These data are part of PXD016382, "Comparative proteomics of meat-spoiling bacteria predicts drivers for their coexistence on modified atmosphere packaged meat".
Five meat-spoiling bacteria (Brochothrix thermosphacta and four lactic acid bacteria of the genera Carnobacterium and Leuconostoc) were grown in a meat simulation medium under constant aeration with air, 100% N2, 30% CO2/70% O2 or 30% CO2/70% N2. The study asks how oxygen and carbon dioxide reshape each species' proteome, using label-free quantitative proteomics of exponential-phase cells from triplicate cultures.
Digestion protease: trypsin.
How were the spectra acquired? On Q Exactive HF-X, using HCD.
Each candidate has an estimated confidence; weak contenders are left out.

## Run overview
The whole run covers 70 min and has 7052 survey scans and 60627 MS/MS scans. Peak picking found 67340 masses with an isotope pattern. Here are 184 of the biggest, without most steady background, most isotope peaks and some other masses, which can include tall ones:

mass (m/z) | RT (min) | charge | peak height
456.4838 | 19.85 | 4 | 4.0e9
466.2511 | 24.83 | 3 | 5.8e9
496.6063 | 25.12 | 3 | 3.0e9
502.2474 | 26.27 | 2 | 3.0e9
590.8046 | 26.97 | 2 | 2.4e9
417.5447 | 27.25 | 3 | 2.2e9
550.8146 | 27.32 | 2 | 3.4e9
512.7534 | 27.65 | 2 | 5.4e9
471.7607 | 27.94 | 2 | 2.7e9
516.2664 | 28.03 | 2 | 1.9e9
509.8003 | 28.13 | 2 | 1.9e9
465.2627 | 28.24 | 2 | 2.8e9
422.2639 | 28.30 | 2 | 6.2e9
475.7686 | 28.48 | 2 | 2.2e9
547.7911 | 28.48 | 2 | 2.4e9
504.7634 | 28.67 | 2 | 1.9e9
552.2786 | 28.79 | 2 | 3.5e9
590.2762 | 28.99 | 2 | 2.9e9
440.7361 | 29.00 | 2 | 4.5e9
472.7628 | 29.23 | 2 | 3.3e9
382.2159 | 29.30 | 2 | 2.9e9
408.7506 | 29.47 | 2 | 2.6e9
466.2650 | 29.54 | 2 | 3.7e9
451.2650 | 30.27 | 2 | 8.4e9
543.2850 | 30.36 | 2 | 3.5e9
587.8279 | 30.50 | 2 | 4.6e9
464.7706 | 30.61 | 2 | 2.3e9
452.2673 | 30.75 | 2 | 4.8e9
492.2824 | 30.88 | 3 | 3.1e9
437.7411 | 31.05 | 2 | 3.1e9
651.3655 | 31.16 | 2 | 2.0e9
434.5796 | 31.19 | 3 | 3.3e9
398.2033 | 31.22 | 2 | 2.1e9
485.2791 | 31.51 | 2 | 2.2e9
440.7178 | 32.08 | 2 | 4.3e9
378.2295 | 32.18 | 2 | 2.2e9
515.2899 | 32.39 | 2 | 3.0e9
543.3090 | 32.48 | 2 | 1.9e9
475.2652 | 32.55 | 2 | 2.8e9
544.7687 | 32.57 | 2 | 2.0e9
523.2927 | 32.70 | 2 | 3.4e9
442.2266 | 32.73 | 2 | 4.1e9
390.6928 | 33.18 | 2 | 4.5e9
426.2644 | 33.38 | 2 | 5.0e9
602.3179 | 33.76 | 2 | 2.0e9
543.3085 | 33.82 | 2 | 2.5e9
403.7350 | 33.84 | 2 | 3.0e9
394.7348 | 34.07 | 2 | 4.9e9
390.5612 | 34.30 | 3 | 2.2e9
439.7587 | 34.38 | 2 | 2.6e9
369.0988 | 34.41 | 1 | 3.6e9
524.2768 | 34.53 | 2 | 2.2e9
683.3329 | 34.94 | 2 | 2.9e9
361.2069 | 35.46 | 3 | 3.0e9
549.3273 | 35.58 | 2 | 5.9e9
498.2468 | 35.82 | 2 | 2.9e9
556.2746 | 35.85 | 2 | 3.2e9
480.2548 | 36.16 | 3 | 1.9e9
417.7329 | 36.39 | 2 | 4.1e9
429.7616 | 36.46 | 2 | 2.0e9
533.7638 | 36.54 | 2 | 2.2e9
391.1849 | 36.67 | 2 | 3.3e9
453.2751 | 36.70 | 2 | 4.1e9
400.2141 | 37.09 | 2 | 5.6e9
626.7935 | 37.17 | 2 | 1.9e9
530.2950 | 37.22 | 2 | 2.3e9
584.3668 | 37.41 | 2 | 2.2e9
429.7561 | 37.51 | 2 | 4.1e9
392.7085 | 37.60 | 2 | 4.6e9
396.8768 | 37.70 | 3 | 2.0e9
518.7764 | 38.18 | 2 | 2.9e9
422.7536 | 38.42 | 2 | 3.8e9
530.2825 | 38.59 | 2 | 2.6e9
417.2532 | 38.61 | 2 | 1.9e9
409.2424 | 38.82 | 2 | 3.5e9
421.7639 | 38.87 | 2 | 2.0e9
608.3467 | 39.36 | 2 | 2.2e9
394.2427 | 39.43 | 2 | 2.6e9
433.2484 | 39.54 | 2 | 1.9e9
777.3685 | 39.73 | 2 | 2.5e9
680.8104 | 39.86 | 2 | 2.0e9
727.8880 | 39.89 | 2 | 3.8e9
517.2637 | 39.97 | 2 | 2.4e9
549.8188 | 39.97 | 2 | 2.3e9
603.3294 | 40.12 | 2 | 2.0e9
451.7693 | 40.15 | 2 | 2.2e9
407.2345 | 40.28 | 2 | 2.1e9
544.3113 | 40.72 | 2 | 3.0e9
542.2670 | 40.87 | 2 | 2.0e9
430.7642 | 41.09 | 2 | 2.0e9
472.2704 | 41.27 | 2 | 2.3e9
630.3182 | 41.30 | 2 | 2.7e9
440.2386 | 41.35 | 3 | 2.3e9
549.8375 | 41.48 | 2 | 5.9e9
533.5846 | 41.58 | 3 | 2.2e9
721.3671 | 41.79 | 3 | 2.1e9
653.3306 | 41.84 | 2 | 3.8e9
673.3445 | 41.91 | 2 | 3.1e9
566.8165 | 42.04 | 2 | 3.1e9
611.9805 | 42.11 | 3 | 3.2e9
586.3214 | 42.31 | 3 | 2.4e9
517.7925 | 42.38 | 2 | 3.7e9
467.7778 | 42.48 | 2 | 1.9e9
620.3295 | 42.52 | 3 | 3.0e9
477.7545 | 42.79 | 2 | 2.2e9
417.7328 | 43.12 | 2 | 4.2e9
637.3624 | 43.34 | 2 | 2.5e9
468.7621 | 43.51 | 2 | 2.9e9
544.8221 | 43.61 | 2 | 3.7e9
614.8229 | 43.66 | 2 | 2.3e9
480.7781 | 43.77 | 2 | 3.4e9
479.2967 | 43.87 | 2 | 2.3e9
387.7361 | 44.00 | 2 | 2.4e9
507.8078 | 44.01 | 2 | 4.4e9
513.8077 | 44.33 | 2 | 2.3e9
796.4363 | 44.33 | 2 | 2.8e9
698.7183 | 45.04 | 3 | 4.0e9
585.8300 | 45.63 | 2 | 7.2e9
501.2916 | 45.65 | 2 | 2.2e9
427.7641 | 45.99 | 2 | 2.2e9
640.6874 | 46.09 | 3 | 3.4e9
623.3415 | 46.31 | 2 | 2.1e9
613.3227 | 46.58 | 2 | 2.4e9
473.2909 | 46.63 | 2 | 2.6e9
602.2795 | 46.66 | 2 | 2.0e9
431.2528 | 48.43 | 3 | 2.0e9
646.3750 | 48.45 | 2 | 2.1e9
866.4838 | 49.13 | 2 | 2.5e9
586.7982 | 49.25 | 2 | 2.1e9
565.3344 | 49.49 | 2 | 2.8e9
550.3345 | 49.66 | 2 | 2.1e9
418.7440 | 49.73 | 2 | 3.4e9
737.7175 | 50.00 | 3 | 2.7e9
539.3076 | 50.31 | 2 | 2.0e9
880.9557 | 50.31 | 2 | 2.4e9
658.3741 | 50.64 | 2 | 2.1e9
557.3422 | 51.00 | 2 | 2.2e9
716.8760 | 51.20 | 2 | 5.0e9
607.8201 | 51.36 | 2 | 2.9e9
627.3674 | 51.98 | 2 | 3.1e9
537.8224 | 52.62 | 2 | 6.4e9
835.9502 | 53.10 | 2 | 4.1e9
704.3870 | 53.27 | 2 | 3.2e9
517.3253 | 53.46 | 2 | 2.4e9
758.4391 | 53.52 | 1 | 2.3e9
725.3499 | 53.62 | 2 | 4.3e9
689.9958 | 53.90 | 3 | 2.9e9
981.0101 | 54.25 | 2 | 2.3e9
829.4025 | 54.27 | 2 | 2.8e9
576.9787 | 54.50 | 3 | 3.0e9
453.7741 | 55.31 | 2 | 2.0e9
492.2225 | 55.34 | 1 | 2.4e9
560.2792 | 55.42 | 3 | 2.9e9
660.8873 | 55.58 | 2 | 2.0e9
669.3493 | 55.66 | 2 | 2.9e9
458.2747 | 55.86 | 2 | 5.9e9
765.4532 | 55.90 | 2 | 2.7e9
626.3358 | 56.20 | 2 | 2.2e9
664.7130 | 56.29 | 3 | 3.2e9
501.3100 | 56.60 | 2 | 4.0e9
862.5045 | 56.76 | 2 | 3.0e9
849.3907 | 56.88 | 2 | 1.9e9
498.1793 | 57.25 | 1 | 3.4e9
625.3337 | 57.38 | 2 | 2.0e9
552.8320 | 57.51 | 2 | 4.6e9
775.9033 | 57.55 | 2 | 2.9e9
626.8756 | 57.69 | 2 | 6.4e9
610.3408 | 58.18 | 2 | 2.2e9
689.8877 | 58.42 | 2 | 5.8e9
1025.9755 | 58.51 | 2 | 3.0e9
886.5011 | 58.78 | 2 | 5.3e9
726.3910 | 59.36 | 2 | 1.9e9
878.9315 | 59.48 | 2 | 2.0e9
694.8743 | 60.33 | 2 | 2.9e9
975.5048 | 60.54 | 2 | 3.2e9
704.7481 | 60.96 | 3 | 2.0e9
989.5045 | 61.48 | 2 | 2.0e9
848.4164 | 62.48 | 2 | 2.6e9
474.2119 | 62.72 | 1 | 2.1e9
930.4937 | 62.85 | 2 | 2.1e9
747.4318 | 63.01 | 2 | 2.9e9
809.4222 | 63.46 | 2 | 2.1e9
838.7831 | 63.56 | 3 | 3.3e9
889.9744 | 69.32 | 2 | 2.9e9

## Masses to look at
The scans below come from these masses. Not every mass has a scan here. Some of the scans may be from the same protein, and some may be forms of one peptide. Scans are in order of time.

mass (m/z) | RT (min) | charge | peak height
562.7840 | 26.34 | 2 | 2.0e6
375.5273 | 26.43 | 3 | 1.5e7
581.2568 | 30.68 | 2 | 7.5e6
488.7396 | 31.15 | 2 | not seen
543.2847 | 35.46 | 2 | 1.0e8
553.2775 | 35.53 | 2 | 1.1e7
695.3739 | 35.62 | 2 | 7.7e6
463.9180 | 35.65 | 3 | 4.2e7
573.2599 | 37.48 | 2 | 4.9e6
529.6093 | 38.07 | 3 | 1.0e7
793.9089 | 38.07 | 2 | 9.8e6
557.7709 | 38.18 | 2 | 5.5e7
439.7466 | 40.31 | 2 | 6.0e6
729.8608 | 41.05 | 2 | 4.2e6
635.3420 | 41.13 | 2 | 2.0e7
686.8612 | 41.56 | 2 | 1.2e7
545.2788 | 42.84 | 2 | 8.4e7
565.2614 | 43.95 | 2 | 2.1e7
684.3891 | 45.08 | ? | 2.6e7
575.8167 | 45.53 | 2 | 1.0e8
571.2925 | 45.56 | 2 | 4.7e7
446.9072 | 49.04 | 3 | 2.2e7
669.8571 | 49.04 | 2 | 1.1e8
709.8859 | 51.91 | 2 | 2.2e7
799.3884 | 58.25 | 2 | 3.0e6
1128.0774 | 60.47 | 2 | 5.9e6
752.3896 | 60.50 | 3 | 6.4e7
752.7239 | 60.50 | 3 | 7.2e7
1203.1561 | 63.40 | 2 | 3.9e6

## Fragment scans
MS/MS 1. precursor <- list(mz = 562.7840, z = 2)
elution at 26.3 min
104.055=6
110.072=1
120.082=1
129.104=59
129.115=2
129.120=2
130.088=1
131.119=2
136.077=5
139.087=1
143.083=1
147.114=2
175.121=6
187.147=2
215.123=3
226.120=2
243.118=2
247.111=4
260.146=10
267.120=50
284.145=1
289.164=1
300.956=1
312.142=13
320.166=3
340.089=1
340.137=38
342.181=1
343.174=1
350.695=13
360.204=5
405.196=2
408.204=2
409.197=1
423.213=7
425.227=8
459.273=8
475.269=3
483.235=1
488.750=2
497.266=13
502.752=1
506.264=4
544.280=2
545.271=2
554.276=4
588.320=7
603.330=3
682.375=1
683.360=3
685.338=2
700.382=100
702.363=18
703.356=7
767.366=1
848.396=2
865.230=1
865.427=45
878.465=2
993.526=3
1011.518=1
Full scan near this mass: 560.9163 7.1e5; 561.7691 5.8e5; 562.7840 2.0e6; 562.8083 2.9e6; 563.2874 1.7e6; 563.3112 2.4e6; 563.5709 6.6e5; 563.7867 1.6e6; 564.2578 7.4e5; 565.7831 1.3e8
Peak labels: {"y1": 175.121, "y2": 289.164, "y3": 360.204, "y4": 459.273, "y5": 588.320, "y6": 702.363, "y7": 865.427, "y8": 993.526, "y8++": 497.266, "b2": 260.146, "b3": 423.213, "y3-NH3": 343.174, "y6-NH3": 685.338, "y7-NH3": 848.396, "y8-NH3++": 488.750, "b2-NH3": 243.118, "p-NH3++": 554.276, "Imm-M": 104.055, "Imm-R": 129.115, "Imm-Y": 136.077}
Possible identities:
1. MKYNEVANR [very likely]
Protein: protein-N(pi)-phosphohistidine--sucrose phosphotransferase (KIJ07_04245, A0ABS7V3G7)

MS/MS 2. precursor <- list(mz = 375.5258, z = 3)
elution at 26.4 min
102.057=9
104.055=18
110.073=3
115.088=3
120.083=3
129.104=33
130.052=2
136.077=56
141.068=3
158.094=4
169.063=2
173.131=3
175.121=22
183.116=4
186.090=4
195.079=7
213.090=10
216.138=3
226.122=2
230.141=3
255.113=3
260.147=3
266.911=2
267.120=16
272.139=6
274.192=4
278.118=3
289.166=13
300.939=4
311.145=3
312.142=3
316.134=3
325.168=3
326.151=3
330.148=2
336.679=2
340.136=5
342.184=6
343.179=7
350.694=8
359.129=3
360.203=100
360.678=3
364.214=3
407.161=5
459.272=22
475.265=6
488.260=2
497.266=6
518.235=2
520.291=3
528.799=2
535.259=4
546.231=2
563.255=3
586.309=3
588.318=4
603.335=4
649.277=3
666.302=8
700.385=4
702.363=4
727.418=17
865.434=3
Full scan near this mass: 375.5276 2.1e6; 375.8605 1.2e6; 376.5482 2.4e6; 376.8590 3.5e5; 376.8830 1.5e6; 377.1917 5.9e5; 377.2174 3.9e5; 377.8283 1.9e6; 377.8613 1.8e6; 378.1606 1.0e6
Same neutral mass as scan 1, in a different charge state and at about the same time. Recurring here: scan 1's y1, y2, y3, y4, y5, y6, y7 and y8++.
Peak labels: {"y1": 175.121, "y2": 289.166, "y3": 360.203, "y4": 459.272, "y4++": 230.141, "y5": 588.318, "y6": 702.363, "y7": 865.434, "y8++": 497.266, "b2": 260.147, "b5": 666.302, "y1-NH3": 158.094, "y2-NH3": 272.139, "y3-NH3": 343.179, "y8-H2O++": 488.260, "b5-NH3": 649.277, "internal AN": 186.090, "internal YN": 278.118, "internal YNE": 407.161, "internal KYNE": 535.259, "Imm-E": 102.057, "Imm-M": 104.055, "Imm-Y": 136.077}
Possible identities:
1. MKYNEVANR [near certain]
Protein: protein-N(pi)-phosphohistidine--sucrose phosphotransferase (KIJ07_04245, A0ABS7V3G7)

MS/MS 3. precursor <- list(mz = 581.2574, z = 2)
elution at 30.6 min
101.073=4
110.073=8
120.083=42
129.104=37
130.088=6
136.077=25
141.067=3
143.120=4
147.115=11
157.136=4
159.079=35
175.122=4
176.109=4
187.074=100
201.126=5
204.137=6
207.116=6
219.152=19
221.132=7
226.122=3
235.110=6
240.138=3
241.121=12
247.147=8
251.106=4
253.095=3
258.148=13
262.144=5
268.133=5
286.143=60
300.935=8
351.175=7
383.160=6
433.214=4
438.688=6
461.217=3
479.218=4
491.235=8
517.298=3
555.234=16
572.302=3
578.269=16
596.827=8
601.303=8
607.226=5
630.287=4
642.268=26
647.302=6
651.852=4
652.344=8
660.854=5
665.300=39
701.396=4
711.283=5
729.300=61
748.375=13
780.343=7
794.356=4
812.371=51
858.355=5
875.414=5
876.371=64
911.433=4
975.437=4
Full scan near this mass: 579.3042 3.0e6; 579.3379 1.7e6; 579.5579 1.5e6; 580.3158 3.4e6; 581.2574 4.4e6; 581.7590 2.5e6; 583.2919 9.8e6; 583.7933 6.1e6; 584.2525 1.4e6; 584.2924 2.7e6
Peak labels: {"y1": 147.115, "y2": 204.137, "y3": 351.175, "y5": 555.234, "y6": 642.268, "y7": 729.300, "y8": 876.371, "y8++": 438.688, "y9": 975.437, "b2": 187.074, "b3": 286.143, "b4": 433.214, "y1-H2O": 129.104, "y1-NH3": 130.088, "y5-CH4SO": 491.235, "y6-CH4SO": 578.269, "y7-CH4SO": 665.300, "y7-H2O": 711.283, "y8-CH4SO": 812.371, "y8-H2O": 858.355, "y9-H2O++": 479.218, "b3-H2O": 268.133, "a2": 159.079, "a3": 258.148, "internal FS-CO": 207.116, "internal VF-CO": 219.152, "internal FS": 235.110, "internal VF": 247.147, "Imm-F": 120.083}
Possible identities:
1. DAVFSSGM(ox)M(ox)GK [near certain]
Protein: protein-N(pi)-phosphohistidine--sucrose phosphotransferase (KIJ07_04245, A0ABS7V3G7)

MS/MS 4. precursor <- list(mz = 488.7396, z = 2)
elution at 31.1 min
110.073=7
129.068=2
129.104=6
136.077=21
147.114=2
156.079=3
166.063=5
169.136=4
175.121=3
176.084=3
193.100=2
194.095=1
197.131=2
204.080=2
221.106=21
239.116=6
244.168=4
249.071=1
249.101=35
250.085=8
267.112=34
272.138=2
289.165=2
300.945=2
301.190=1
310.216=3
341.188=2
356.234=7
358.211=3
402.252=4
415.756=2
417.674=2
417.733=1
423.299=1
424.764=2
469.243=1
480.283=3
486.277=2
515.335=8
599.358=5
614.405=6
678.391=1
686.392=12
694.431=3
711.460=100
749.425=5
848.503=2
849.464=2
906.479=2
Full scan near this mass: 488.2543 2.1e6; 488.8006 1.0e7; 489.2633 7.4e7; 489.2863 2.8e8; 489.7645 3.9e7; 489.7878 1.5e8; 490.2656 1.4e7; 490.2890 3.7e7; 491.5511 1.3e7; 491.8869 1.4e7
Peak labels: no ion series assigned
Possible identities: none found

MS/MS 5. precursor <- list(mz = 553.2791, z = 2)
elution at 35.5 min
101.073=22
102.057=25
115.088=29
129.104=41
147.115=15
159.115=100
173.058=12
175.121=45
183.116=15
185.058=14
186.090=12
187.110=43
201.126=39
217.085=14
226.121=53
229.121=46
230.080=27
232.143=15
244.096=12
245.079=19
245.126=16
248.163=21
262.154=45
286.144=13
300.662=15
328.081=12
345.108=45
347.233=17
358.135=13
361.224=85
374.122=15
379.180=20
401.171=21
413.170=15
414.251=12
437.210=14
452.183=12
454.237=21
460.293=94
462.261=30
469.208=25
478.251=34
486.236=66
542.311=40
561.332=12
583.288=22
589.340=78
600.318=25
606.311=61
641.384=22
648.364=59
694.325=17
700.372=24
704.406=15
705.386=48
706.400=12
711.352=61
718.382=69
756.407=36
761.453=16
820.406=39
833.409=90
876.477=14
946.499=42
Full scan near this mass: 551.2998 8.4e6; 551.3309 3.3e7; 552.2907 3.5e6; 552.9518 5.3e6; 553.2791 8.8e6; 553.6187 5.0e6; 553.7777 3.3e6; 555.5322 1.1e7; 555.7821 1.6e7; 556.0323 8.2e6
Peak labels: {"y1": 175.121, "y2": 232.143, "y3": 379.180, "y4": 478.251, "y5": 606.311, "y6": 705.386, "y7": 820.406, "b2": 173.058, "b3": 286.144, "b4": 401.171, "y4-CH4SO": 414.251, "y5-CH4SO": 542.311, "y6-CH4SO": 641.384, "y7-CH4SO": 756.407, "Imm-Q": 101.073}
Possible identities:
1. GDLDVQVM(ox)GR [very likely]
Protein: Glucose-1-phosphate thymidylyltransferase (rfbA, A0AB35FX99)

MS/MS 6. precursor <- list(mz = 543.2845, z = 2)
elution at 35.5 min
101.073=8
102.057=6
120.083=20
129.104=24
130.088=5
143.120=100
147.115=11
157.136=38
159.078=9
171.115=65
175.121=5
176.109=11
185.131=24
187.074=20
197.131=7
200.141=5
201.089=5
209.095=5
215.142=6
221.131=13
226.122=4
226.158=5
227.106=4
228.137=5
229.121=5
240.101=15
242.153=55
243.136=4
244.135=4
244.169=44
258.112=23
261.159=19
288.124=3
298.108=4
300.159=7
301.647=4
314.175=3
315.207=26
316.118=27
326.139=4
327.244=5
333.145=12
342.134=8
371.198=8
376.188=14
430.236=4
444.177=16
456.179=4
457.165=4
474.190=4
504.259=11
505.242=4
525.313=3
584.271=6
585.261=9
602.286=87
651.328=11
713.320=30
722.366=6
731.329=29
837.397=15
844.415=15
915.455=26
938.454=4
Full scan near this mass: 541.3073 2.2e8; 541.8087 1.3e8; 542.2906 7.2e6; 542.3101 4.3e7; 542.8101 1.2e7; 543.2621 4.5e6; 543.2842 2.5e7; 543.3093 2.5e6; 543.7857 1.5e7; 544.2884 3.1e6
Peak labels: {"y1": 147.115, "y2": 261.159, "y3": 376.188, "y5": 602.286, "y5++": 301.647, "y6": 731.329, "y7": 844.415, "y8": 915.455, "b2": 171.115, "b3": 242.153, "y1-H2O": 129.104, "y1-NH3": 130.088, "y2-NH3": 244.135, "y5-H2O": 584.271, "y5-NH3": 585.261, "y6-H2O": 713.320, "a2": 143.120, "internal IA-CO": 157.136, "internal IA": 185.131, "internal EP-H2O": 209.095, "internal IE-CO": 215.142, "internal EP": 227.106, "internal IE": 243.136, "internal AIE": 314.175, "internal PED": 342.134, "internal PEDN": 456.179, "Imm-E": 102.057}
Possible identities:
1. GIAIEPEDNK [near certain]
Protein: protein-N(pi)-phosphohistidine--sucrose phosphotransferase (KIJ07_04245, A0ABS7V3G7)

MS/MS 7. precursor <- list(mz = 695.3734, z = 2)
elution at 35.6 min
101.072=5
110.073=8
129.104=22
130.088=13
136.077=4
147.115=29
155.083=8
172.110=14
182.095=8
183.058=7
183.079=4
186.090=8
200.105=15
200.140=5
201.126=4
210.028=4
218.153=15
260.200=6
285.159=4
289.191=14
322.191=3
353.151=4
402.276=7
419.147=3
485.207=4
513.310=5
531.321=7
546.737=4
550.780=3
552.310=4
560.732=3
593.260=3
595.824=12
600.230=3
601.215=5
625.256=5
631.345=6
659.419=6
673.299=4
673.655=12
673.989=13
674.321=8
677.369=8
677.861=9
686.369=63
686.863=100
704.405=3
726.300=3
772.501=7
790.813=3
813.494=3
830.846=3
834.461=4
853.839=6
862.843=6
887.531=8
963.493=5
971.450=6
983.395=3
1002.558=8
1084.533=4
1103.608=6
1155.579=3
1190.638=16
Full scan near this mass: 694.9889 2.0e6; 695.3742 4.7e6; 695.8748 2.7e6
Peak labels: {"y1": 147.115, "y2": 218.153, "y3": 289.191, "y4": 402.276, "y5": 531.321, "y6": 659.419, "y7": 772.501, "y8": 887.531, "y9": 1002.558, "y10": 1103.608, "y10++": 552.310, "y11": 1190.638, "y11++": 595.824, "y12++": 631.345, "b2": 200.105, "y1-H2O": 129.104, "y1-NH3": 130.088, "y2-H2O": 200.140, "y2-NH3": 201.126, "y5-H2O": 513.310, "b2-H2O": 182.095, "b2-NH3": 183.079, "b5-H2O": 485.207, "b6-H2O": 600.230, "b6-NH3": 601.215, "b9-NH3": 971.450, "b10-NH3": 1084.533, "a1": 101.072, "a2": 172.110, "p-H2O++": 686.369, "p-NH3++": 686.863, "internal STDD": 419.147}
Possible identities:
1. QASTDDLKEIAAK [near certain]
Protein: protein-N(pi)-phosphohistidine--sucrose phosphotransferase (KIJ07_04245, A0ABS7V3G7)

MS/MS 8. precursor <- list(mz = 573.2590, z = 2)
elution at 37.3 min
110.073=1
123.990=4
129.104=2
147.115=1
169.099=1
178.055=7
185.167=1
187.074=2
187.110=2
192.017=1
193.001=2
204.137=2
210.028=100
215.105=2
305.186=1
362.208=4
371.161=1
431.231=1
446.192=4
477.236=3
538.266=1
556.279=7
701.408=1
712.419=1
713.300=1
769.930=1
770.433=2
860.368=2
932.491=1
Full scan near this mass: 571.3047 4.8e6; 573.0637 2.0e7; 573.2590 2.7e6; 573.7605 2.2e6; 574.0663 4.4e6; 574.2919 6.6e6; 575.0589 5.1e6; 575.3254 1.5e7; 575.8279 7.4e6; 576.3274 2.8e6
Peak labels: {"y1": 147.115, "y2": 204.137, "y7": 713.300, "y8": 860.368, "b2": 187.074, "y1-H2O": 129.104, "y2-NH3": 187.110}
Possible identities:
1. DAVFSSGMM(ox)GK [toss-up]
2. DAVFSSGM(ox)MGK [toss-up]
Positional isomers that this scan does not fully resolve.
Protein: protein-N(pi)-phosphohistidine--sucrose phosphotransferase (KIJ07_04245, A0ABS7V3G7)

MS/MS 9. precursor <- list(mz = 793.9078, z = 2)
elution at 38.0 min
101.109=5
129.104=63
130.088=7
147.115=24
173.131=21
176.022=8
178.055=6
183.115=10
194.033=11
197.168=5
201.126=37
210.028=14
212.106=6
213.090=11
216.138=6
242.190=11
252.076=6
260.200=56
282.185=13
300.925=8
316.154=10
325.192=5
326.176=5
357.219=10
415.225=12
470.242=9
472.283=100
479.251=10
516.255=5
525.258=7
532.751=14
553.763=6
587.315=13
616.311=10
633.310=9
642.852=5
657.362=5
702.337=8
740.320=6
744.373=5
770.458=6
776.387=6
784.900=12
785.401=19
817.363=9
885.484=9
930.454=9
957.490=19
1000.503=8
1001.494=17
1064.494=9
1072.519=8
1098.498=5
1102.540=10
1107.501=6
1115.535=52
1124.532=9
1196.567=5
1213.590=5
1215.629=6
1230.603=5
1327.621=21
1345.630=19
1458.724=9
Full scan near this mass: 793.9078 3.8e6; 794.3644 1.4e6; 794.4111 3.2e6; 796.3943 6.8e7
Peak labels: {"y1": 147.115, "y2": 260.200, "y4": 472.283, "y5": 587.315, "y6": 702.337, "y7": 817.363, "y8": 930.454, "y9": 1001.494, "y10": 1102.540, "y11": 1230.603, "y12": 1345.630, "y13": 1458.724, "b2": 242.190, "b3": 357.219, "b6": 657.362, "b7": 770.458, "b8": 885.484, "b9": 1000.503, "b10": 1115.535, "b12": 1327.621, "y1-H2O": 129.104, "y1-NH3": 130.088, "b10-NH3": 1098.498, "a1": 101.109, "p-H2O++": 784.900, "p-NH3++": 785.401, "internal DP": 213.090, "internal PDL": 326.176}
Possible identities:
1. KIDQTALDDDPDLK [near certain]
Protein: protein-N(pi)-phosphohistidine--sucrose phosphotransferase (KIJ07_04245, A0ABS7V3G7)

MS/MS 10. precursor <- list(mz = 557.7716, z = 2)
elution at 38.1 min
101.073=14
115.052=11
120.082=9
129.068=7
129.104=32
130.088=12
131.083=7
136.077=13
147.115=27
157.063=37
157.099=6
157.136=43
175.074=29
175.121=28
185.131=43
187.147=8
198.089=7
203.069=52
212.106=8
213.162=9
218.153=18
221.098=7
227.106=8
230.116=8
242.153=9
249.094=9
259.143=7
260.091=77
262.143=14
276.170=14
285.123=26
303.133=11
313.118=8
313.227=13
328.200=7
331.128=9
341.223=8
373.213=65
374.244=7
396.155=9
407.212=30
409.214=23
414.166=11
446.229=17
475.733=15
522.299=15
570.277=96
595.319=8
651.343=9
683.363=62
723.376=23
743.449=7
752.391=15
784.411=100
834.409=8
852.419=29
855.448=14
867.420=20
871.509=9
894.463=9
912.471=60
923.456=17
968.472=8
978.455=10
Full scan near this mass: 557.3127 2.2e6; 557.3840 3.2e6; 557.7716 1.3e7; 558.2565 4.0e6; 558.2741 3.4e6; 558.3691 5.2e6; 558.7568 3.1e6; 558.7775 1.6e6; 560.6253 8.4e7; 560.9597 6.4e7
Peak labels: {"y1": 175.121, "y2": 276.170, "y3": 407.212, "y4": 570.277, "y5": 683.363, "y6": 784.411, "y7": 855.448, "y8": 912.471, "b2": 203.069, "b3": 260.091, "b4": 331.128, "y2-NH3": 259.143, "y8-H2O": 894.463, "b4-H2O": 313.118, "b5-H2O": 414.166, "a2": 175.074, "a4": 303.133, "internal GA-CO": 101.073, "internal GA": 129.068, "internal GAT-H2O": 212.106, "internal GAT": 230.116, "Imm-Y": 136.077}
Possible identities:
1. SDGATLYMTR [near certain]
Protein: Arginine--tRNA ligase (argS, A0ABS7V4N9)
Probable second peptide in the scan: M(ox)TDTEIFDK/2 at m/z 558.25, with y1 147.115, b2 249.094, y2 262.143, y3 409.214, y4 522.299, y5 651.343, y6 752.391, y7 867.420, y8 968.472

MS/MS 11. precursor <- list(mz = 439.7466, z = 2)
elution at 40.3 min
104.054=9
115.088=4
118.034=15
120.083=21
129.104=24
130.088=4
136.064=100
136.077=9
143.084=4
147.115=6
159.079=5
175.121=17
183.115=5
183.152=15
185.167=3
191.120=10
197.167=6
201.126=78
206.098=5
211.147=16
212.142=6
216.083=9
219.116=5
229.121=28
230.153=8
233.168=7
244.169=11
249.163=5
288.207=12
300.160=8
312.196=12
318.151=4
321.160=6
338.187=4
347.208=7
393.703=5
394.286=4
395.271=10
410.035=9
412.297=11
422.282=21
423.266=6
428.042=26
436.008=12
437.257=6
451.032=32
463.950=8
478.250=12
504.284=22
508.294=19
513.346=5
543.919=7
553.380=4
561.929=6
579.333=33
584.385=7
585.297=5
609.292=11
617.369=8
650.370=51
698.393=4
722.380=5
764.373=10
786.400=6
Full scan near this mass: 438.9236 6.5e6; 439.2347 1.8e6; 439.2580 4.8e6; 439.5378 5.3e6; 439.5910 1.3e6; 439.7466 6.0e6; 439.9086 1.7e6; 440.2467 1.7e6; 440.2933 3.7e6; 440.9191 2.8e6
Peak labels: {"y1": 175.121, "y2": 338.187, "y3": 437.257, "y4": 508.294, "y5": 579.333, "y6": 650.370, "b2": 229.121, "b3": 300.160, "y2-NH3": 321.160, "a2": 201.126, "Imm-Y": 136.077}
Possible identities:
1. DLAAAVYR [near certain]
Protein: Arginine--tRNA ligase (argS, A0ABS7V4N9)

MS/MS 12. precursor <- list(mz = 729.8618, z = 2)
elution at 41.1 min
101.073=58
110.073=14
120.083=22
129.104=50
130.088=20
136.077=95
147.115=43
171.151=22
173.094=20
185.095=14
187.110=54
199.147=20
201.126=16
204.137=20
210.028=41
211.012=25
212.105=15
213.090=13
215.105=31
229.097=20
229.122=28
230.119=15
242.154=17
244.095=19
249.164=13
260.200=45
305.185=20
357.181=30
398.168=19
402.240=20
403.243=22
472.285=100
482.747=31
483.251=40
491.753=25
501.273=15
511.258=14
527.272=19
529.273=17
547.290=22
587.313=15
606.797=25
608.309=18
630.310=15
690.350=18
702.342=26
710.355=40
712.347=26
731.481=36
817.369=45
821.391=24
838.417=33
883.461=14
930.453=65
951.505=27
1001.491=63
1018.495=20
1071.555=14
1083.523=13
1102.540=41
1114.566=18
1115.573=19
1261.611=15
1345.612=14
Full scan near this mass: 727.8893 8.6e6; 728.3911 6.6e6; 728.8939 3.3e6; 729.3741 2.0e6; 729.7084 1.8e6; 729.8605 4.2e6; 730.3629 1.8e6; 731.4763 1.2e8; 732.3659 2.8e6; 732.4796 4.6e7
Against scan 9, the neutral mass is about 128.09 Da lighter. Recurring here: that scan's y2, y4, y5, y6, y7, y8, y9 and y10. Moved by the same mass: scan 9's b3 to 229.122 (b2 here), b6 to 529.273 (b5 here).
Peak labels: {"y1": 147.115, "y2": 260.200, "y4": 472.285, "y5": 587.313, "y6": 702.342, "y7": 817.369, "y8": 930.453, "y9": 1001.491, "y10": 1102.540, "b2": 229.122, "b3": 357.181, "b5": 529.273, "y1-H2O": 129.104, "y1-NH3": 130.088, "y11-H2O++": 606.797, "b5-H2O": 511.258, "a2": 201.126, "Imm-Q": 101.073}
Possible identities:
1. IDQTALDDDPDLK [near certain]
Protein: protein-N(pi)-phosphohistidine--sucrose phosphotransferase (KIJ07_04245, A0ABS7V3G7)
Probable second peptide in the scan: DVSKAPEATTAYLQYNQTGK/3 at m/z 729.04, with y2 204.137, b2 215.105, y3 305.185, b5 501.273, y5 547.290, y6 710.355, y7 838.417, y8 951.505, y9 1114.566

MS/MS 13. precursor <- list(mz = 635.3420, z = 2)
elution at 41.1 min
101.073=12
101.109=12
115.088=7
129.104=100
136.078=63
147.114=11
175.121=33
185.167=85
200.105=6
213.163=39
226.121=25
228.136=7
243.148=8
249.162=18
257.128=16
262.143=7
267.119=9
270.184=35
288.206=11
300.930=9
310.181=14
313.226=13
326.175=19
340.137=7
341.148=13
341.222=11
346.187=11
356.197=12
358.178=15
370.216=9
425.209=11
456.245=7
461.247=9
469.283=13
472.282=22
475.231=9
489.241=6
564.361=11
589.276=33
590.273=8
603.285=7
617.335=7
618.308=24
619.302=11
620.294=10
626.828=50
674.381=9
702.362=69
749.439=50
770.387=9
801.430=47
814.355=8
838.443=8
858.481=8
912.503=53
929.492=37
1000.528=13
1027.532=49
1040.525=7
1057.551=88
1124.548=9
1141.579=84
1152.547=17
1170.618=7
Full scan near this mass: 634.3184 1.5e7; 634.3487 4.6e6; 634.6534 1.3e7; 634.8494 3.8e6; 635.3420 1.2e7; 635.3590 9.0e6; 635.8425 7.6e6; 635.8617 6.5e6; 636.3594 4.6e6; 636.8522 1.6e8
Peak labels: {"y1": 175.121, "y2": 288.206, "y4": 564.361, "y6": 749.439, "y7": 912.503, "y8": 1027.532, "y9": 1141.579, "b2": 243.148, "b3": 358.178, "y9-NH3": 1124.548, "b2-NH3": 226.121, "b3-NH3": 341.148, "a1": 101.109, "p-NH3++": 626.828, "Imm-Q": 101.073, "Imm-Y": 136.078}
Possible identities:
1. KNDYGQYLLR [near certain]
Protein: Glucose-1-phosphate thymidylyltransferase (rfbA, A0AB35FX99)
Probable second peptide in the scan: VLGAQVLNENGR/2 at m/z 635.36, with b2 213.163, b3 270.184, b4 341.222, y3 346.187, b5 469.283, y4 475.231, y5 589.276, y6 702.362, y7 801.430, y8 929.492, y9 1000.528, y10 1057.551

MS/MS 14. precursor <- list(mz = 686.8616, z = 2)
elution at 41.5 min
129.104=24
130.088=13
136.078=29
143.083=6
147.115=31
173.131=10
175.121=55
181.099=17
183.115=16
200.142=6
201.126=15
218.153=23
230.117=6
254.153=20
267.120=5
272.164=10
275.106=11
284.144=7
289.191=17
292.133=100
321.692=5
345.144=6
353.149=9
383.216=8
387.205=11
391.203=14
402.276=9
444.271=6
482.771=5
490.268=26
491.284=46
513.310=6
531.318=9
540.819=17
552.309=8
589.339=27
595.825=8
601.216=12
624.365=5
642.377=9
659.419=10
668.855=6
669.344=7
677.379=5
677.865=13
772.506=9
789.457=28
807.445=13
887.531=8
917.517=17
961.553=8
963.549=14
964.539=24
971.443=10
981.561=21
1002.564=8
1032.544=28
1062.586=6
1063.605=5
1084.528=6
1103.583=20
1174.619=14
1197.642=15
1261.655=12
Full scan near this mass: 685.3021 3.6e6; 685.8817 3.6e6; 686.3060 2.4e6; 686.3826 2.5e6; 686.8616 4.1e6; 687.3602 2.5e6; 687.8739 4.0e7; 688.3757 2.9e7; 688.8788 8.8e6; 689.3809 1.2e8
Against scan 7, the neutral mass is about 17.02 Da lighter. The peaks in common include that scan's y4, y5, y6, y7, y8, y9, y10++ and y11++.
Peak labels: {"y1": 147.115, "y2": 218.153, "y3": 289.191, "y4": 402.276, "y5": 531.318, "y6": 659.419, "y7": 772.506, "y8": 887.531, "y8++": 444.271, "y9": 1002.564, "y10++": 552.309, "y11++": 595.825, "b6": 601.216, "b9": 971.443, "b10": 1084.528, "y1-H2O": 129.104, "y1-NH3": 130.088, "y2-H2O": 200.142, "y2-NH3": 201.126, "y3-NH3": 272.164, "y5-H2O": 513.310, "b4-H2O": 353.149}
Possible identities:
1. (pyro)-QASTDDLKEIAAK [near certain]
Protein: protein-N(pi)-phosphohistidine--sucrose phosphotransferase (KIJ07_04245, A0ABS7V3G7)

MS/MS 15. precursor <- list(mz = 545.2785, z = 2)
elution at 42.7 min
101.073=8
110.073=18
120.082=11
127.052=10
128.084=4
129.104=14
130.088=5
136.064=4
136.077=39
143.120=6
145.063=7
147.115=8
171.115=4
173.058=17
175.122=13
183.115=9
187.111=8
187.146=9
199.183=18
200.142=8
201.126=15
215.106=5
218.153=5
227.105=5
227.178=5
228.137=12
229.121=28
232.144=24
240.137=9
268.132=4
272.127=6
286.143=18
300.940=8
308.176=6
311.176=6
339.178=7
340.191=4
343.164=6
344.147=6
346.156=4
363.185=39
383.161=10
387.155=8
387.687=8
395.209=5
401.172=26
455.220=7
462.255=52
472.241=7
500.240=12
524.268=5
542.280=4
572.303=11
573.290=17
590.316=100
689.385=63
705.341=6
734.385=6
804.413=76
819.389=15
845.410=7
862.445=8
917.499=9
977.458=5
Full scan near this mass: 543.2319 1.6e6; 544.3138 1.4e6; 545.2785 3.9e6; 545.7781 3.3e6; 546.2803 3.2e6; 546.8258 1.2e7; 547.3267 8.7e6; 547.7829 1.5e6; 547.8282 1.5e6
Relative to scan 5, the neutral mass is about 16.00 Da lighter. Shared peaks include scan 5's b2, b3, b4, y1 and y2. Shifted by that mass: that scan's y3 to 363.185, y4 to 462.255, y5 to 590.316, y6 to 689.385, y7 to 804.413.
Peak labels: {"y1": 175.122, "y2": 232.144, "y3": 363.185, "y4": 462.255, "y5": 590.316, "y6": 689.385, "y7": 804.413, "y8": 917.499, "b2": 173.058, "b3": 286.143, "b4": 401.172, "b5": 500.240, "y3-NH3": 346.156, "y5-NH3": 573.290, "b3-H2O": 268.132, "b4-H2O": 383.161, "a2": 145.063, "internal DV-CO": 187.111, "internal VQ-CO": 200.142, "internal DL-CO": 201.126, "internal DV": 215.106, "internal VQ": 228.137, "internal DL": 229.121, "internal DVQ": 343.164, "internal DLD": 344.147, "Imm-Q": 101.073}
Possible identities:
1. GDLDVQVMGR [near certain]
Protein: Glucose-1-phosphate thymidylyltransferase (rfbA, A0AB35FX99)

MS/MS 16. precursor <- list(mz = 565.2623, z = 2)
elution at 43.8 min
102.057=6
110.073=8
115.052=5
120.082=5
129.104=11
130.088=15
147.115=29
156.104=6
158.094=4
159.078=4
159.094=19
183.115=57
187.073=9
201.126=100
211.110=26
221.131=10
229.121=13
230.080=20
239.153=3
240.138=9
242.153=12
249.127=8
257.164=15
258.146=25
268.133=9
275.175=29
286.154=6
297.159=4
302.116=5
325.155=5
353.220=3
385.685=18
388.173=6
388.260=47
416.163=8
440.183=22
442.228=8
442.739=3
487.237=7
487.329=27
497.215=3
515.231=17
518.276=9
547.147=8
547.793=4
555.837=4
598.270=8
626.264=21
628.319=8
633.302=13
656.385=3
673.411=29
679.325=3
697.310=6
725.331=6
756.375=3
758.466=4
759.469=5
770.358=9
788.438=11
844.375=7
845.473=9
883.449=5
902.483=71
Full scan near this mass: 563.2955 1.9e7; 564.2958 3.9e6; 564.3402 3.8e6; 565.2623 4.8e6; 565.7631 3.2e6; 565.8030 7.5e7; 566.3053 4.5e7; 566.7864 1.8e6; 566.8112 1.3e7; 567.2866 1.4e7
Against scan 3, the neutral mass is about 31.99 Da lighter. Shared peaks include scan 3's b2 and y1. Moved by the same mass: scan 3's y7 to 697.310, y8 to 844.375.
Peak labels: {"y1": 147.115, "y7": 697.310, "y8": 844.375, "b2": 187.073, "y1-H2O": 129.104, "y1-NH3": 130.088, "b3-H2O": 268.133, "a2": 159.078, "a3": 258.146, "Imm-F": 120.082}
Possible identities:
1. DAVFSSGMMGK [very likely]
Protein: protein-N(pi)-phosphohistidine--sucrose phosphotransferase (KIJ07_04245, A0ABS7V3G7)

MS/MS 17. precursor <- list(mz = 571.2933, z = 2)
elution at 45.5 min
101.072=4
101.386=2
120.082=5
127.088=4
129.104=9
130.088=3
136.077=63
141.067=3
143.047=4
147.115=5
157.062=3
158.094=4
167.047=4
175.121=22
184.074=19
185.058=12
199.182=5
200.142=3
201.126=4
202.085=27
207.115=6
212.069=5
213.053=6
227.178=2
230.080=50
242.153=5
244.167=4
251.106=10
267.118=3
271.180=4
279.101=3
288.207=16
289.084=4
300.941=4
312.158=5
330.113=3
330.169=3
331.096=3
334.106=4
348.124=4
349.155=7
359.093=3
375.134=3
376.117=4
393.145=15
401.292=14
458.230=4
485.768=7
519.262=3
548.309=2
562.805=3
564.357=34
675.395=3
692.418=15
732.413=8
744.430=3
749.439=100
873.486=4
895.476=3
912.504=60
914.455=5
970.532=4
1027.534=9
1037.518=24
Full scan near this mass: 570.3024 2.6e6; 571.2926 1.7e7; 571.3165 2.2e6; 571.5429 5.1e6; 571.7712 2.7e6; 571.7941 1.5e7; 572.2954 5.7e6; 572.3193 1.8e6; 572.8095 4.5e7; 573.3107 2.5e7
Compared with scan 13, the neutral mass is about 128.10 Da lighter. Shared peaks include that scan's y1, y2, y4, y6, y7 and y8. Shifted by that mass: scan 13's b3 to 230.080 (b2 here).
Peak labels: {"y1": 175.121, "y2": 288.207, "y3": 401.292, "y4": 564.357, "y5": 692.418, "y6": 749.439, "y7": 912.504, "y8": 1027.534, "b2": 230.080, "b3": 393.145, "y1-NH3": 158.094, "y2-NH3": 271.180, "y5-NH3": 675.395, "y6-NH3": 732.413, "y7-NH3": 895.476, "b2-H2O": 212.069, "b2-NH3": 213.053, "b3-H2O": 375.134, "b3-NH3": 376.117, "a2": 202.085, "internal LL-CO": 199.182, "internal LL": 227.178, "internal DY-CO": 251.106, "internal DY": 279.101, "internal YGQ": 349.155, "Imm-Q": 101.072, "Imm-Y": 136.077}
Possible identities:
1. NDYGQYLLR [near certain]
Protein: Glucose-1-phosphate thymidylyltransferase (rfbA, A0AB35FX99)

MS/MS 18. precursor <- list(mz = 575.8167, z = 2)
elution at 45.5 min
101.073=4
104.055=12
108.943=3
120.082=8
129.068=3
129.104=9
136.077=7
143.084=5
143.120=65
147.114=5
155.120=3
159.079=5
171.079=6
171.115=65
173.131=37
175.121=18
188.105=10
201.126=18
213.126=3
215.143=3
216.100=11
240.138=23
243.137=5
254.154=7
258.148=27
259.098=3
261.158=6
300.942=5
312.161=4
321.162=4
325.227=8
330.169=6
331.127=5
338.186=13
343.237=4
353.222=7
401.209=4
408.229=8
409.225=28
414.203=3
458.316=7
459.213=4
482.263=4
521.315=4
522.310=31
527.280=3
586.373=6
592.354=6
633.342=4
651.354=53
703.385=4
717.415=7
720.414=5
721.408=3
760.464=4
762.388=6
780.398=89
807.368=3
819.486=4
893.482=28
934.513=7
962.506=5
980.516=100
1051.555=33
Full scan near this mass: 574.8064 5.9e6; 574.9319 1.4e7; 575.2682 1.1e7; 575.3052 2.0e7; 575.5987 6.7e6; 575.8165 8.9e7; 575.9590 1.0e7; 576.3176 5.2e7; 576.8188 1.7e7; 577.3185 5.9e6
Peak labels: {"y1": 175.121, "y2": 338.186, "y3": 409.225, "y4": 522.310, "y5": 651.354, "y6": 780.398, "y7": 893.482, "y8": 980.516, "y9": 1051.555, "b2": 171.115, "b3": 258.148, "y2-NH3": 321.162, "y5-H2O": 633.342, "y6-H2O": 762.388, "y8-H2O": 962.506, "b3-H2O": 240.138, "b4-H2O": 353.222, "b5-H2O": 482.263, "a2": 143.120, "internal AS": 159.079, "internal SL-CO": 173.131, "internal SL": 201.126, "internal LE-CO": 215.143, "internal LE": 243.137, "internal EE": 259.098, "internal SLE-H2O": 312.161, "internal SLE": 330.169, "internal ASLE": 401.209, "internal SLEE": 459.213, "Imm-Y": 136.077}
Possible identities:
1. VASLEEIAYR [near certain]
Protein: Glucose-1-phosphate thymidylyltransferase (rfbA, A0AB35FX99)
Probable second peptide in the scan: NTDVQALFNK/2 at m/z 575.30, with y1 147.114, b2 216.100, y2 261.158, b3 331.127, y3 408.229, y4 521.315, y5 592.354, y6 720.414, y7 819.486, y8 934.513

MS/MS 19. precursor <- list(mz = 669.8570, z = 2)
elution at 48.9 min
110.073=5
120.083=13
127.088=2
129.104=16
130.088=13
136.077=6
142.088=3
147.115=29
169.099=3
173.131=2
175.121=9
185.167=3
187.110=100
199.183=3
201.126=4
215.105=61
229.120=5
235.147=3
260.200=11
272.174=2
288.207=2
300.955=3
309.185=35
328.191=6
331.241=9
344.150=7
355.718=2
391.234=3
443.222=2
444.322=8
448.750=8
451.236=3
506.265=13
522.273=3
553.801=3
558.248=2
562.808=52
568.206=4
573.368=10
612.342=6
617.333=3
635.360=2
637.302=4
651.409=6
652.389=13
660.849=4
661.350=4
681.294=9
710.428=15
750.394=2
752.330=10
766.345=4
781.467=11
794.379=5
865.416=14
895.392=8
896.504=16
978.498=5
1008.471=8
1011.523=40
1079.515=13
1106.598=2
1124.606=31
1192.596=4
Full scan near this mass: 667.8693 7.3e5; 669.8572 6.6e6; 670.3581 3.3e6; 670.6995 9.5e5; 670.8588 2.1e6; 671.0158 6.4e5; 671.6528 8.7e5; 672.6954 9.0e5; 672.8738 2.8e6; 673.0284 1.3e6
Peak labels: {"y1": 147.115, "y2": 260.200, "y3": 331.241, "y4": 444.322, "y5": 573.368, "y6": 710.428, "y6++": 355.718, "y7": 781.467, "y7++": 391.234, "y8++": 448.750, "y9": 1011.523, "y9++": 506.265, "y10": 1124.606, "y10++": 562.808, "y11++": 612.342, "b2": 215.105, "b3": 328.191, "b4": 443.222, "b5": 558.248, "b7": 766.345, "b8": 895.392, "b9": 1008.471, "b10": 1079.515, "b11": 1192.596, "y1-H2O": 129.104, "y1-NH3": 130.088, "y10-H2O": 1106.598, "y10-H2O++": 553.801, "a2": 187.110, "p-H2O++": 660.849, "p-NH3++": 661.350, "internal LD-CO": 201.126, "internal LD": 229.120, "internal LDD": 344.150, "internal AHEL": 451.236, "Imm-H": 110.073}
Possible identities:
1. DVLDDAHELALK [near certain]
Protein: Arginine--tRNA ligase (argS, A0ABS7V4N9)

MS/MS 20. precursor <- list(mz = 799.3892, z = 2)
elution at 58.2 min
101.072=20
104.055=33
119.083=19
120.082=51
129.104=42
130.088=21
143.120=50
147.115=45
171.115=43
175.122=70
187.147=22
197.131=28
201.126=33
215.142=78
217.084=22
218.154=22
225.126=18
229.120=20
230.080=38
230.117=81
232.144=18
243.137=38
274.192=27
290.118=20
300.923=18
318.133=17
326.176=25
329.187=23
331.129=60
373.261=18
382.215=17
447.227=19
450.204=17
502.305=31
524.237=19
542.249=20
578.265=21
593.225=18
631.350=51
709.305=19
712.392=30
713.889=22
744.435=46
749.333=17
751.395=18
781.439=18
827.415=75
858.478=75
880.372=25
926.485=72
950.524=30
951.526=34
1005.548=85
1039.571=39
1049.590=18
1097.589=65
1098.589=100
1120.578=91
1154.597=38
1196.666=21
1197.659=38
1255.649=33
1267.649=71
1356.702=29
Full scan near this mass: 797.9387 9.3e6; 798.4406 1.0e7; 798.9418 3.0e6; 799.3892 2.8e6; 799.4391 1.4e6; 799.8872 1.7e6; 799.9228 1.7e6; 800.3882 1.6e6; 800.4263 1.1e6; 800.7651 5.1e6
Peak labels: {"y1": 175.122, "y2": 274.192, "y3": 373.261, "y4": 502.305, "y5": 631.350, "y6": 744.435, "y7": 858.478, "y8": 1005.548, "y9": 1120.578, "y10": 1267.649, "b2": 217.084, "b3": 331.129, "b5": 593.225, "Imm-F": 120.082}
Possible identities:
1. TN(deam)NFDFNLEEVVR [very likely]
Protein: Arginine--tRNA ligase (argS, A0ABS7V4N9)

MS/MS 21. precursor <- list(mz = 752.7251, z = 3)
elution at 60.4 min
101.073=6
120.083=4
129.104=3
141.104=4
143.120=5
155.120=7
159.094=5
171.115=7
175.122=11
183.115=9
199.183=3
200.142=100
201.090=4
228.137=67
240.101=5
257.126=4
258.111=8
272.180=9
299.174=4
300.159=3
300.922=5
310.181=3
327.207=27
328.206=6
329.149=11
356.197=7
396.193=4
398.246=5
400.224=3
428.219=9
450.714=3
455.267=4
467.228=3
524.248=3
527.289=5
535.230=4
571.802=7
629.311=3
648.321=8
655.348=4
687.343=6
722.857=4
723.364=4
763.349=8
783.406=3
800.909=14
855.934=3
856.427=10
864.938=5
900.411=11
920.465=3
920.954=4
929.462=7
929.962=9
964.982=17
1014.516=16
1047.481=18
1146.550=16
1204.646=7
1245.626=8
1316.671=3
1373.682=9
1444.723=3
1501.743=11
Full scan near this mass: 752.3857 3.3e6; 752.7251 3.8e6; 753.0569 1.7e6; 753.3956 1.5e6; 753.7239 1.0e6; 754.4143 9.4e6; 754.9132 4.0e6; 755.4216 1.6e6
Peak labels: {"y1": 175.122, "y5": 648.321, "y6": 763.349, "y7": 900.411, "y8": 1047.481, "y8++": 524.248, "y9": 1146.550, "y10": 1245.626, "y12": 1373.682, "y12++": 687.343, "y13": 1444.723, "y13++": 722.857, "y14": 1501.743, "y15++": 800.909, "y16++": 864.938, "y17++": 929.462, "y18++": 964.982, "y19++": 1014.516, "b2": 228.137, "b3": 327.207, "b4": 398.246, "b5": 527.289, "b6": 655.348, "y16-H2O++": 855.934, "y16-NH3++": 856.427, "y17-NH3++": 920.954, "b3-NH3": 310.181, "a2": 200.142, "internal VA-CO": 143.120, "internal VA": 171.115, "internal AE": 201.090, "internal EQ-H2O": 240.101, "internal GAGA": 257.126, "internal EQ": 258.111, "internal AGAV": 299.174, "internal VAE": 300.159, "internal AEQ": 329.149, "internal QVGA": 356.197, "internal VAEQ": 428.219, "Imm-Q": 101.073, "Imm-F": 120.083, "y13++ iso1": 723.364, "y17++ iso1": 929.962}
Possible identities:
1. NIVAEQVGAGAVVFHDLMNDR picked at isotope +1 [near certain]
Protein: Arginine--tRNA ligase (argS, A0ABS7V4N9)

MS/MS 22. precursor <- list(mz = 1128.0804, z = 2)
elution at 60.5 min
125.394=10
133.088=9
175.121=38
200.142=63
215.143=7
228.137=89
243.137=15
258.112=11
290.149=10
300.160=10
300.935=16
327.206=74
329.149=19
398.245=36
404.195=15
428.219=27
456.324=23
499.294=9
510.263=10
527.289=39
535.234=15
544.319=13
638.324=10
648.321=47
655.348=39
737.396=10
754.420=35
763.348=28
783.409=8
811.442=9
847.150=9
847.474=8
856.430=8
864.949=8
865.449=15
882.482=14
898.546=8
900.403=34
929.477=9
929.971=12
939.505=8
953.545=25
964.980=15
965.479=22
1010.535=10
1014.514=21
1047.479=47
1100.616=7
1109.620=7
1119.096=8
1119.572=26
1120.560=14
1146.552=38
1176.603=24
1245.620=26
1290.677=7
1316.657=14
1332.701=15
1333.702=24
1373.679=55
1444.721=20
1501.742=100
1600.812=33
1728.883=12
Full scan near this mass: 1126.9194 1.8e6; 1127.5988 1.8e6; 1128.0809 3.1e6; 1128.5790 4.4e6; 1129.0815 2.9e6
Peak labels: {"y1": 175.121, "y2": 290.149, "y3": 404.195, "y4": 535.234, "y5": 648.321, "y6": 763.348, "y7": 900.403, "y8": 1047.479, "y9": 1146.552, "y10": 1245.620, "y11": 1316.657, "y12": 1373.679, "y13": 1444.721, "y14": 1501.742, "y15": 1600.812, "y16": 1728.883, "y18++": 964.980, "y19++": 1014.514, "b2": 228.137, "b3": 327.206, "b4": 398.245, "b5": 527.289, "b6": 655.348, "b7": 754.420, "b8": 811.442, "b9": 882.482, "b10": 939.505, "b11": 1010.535, "y16-NH3++": 856.430, "b5-NH3": 510.263, "b6-NH3": 638.324, "b7-NH3": 737.396, "b9-NH3": 865.449, "a2": 200.142, "a5": 499.294, "p-NH3++": 1119.572, "internal EQ": 258.112, "internal VAE": 300.160, "internal AEQ": 329.149, "internal VAEQ": 428.219, "y18++ iso1": 965.479}
Possible identities:
1. NIVAEQVGAGAVVFHDLMNDR [near certain]
Protein: Arginine--tRNA ligase (argS, A0ABS7V4N9)

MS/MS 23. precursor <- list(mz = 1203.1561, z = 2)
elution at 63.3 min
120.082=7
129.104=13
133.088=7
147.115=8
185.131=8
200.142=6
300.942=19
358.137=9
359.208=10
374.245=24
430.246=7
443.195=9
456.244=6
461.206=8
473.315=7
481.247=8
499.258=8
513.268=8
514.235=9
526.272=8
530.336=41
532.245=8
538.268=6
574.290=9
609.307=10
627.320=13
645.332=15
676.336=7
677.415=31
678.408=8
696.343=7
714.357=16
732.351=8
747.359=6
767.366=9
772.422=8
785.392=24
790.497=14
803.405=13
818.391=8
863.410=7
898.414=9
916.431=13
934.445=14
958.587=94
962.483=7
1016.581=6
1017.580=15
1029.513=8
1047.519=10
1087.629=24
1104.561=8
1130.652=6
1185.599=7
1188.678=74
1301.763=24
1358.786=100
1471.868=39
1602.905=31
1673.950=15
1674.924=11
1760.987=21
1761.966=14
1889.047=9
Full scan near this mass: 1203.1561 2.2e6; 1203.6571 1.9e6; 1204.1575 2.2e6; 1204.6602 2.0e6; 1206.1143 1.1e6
Peak labels: {"y1": 147.115, "y3": 374.245, "y4": 473.315, "y5": 530.336, "y7": 790.497, "y9": 958.587, "y10": 1087.629, "y11": 1188.678, "y12": 1301.763, "y13": 1358.786, "y14": 1471.868, "y15": 1602.905, "y16": 1673.950, "y17": 1760.987, "y19": 1889.047, "b2": 185.131, "b7": 574.290, "b8": 645.332, "b10": 803.405, "b11": 934.445, "b12": 1047.519, "b13": 1104.561, "y1-H2O": 129.104, "b6-H2O": 499.258, "b8-H2O": 627.320, "b9-H2O": 714.357, "b10-H2O": 785.392, "b11-H2O": 916.431, "b12-H2O": 1029.513, "Imm-F": 120.082}
Possible identities:
1. ALSSSAGASAMLGITEPALFGVNLK [near certain]
Protein: protein-N(pi)-phosphohistidine--sucrose phosphotransferase (KIJ07_04245, A0ABS7V3G7)

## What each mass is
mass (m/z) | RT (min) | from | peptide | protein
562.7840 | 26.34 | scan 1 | MKYNEVANR | protein-N(pi)-phosphohistidine--sucrose phosphotransferase (A0ABS7V3G7)
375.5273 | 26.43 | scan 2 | MKYNEVANR | protein-N(pi)-phosphohistidine--sucrose phosphotransferase (A0ABS7V3G7)
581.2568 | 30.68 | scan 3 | DAVFSSGM(ox)M(ox)GK | protein-N(pi)-phosphohistidine--sucrose phosphotransferase (A0ABS7V3G7)
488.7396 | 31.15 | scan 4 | unassigned | -
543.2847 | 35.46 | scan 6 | GIAIEPEDNK | protein-N(pi)-phosphohistidine--sucrose phosphotransferase (A0ABS7V3G7)
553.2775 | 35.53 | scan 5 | GDLDVQVM(ox)GR | rfbA
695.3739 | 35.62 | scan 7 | QASTDDLKEIAAK | protein-N(pi)-phosphohistidine--sucrose phosphotransferase (A0ABS7V3G7)
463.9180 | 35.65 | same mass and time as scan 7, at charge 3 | QASTDDLKEIAAK | protein-N(pi)-phosphohistidine--sucrose phosphotransferase (A0ABS7V3G7)
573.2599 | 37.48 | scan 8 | DAVFSSGMM(ox)GK (site uncertain) | protein-N(pi)-phosphohistidine--sucrose phosphotransferase (A0ABS7V3G7)
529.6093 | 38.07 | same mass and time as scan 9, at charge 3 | KIDQTALDDDPDLK | protein-N(pi)-phosphohistidine--sucrose phosphotransferase (A0ABS7V3G7)
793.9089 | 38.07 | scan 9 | KIDQTALDDDPDLK | protein-N(pi)-phosphohistidine--sucrose phosphotransferase (A0ABS7V3G7)
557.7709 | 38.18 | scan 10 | SDGATLYMTR | argS
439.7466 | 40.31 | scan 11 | DLAAAVYR | argS
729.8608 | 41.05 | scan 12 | IDQTALDDDPDLK | protein-N(pi)-phosphohistidine--sucrose phosphotransferase (A0ABS7V3G7)
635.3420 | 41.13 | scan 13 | KNDYGQYLLR | rfbA
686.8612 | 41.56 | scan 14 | (pyro)-QASTDDLKEIAAK | protein-N(pi)-phosphohistidine--sucrose phosphotransferase (A0ABS7V3G7)
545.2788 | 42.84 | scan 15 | GDLDVQVMGR | rfbA
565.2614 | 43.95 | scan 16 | DAVFSSGMMGK | protein-N(pi)-phosphohistidine--sucrose phosphotransferase (A0ABS7V3G7)
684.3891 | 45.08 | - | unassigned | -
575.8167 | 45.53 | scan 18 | VASLEEIAYR | rfbA
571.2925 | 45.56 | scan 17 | NDYGQYLLR | rfbA
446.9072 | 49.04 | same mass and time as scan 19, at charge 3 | DVLDDAHELALK | argS
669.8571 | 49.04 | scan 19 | DVLDDAHELALK | argS
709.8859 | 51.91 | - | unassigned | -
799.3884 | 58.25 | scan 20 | TN(deam)NFDFNLEEVVR | argS
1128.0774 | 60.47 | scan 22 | NIVAEQVGAGAVVFHDLMNDR | argS
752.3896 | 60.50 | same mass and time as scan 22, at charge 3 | NIVAEQVGAGAVVFHDLMNDR | argS
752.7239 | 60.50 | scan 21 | NIVAEQVGAGAVVFHDLMNDR picked at isotope +1 | argS
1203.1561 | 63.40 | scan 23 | ALSSSAGASAMLGITEPALFGVNLK | protein-N(pi)-phosphohistidine--sucrose phosphotransferase (A0ABS7V3G7)

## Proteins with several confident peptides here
- Scans 1, 2, 3, 6, 7, 8, 9, 12, 14, 16 and 23: 7 peptides of protein-N(pi)-phosphohistidine--sucrose phosphotransferase (KIJ07_04245, A0ABS7V3G7). These scans cover residues 1-9, 38-51, 84-96, 374-398 and 506-526 of its 646 residues.
- Scans 5, 13, 15, 17 and 18: 4 peptides of Glucose-1-phosphate thymidylyltransferase (rfbA, A0AB35FX99). These scans cover residues 208-217, 248-257 and 275-284 of its 290 residues.
- Scans 10, 11, 19, 20, 21 and 22: 5 peptides of Arginine--tRNA ligase (argS, A0ABS7V4N9). These scans cover residues 302-319, 385-396 and 409-442 of its 563 residues.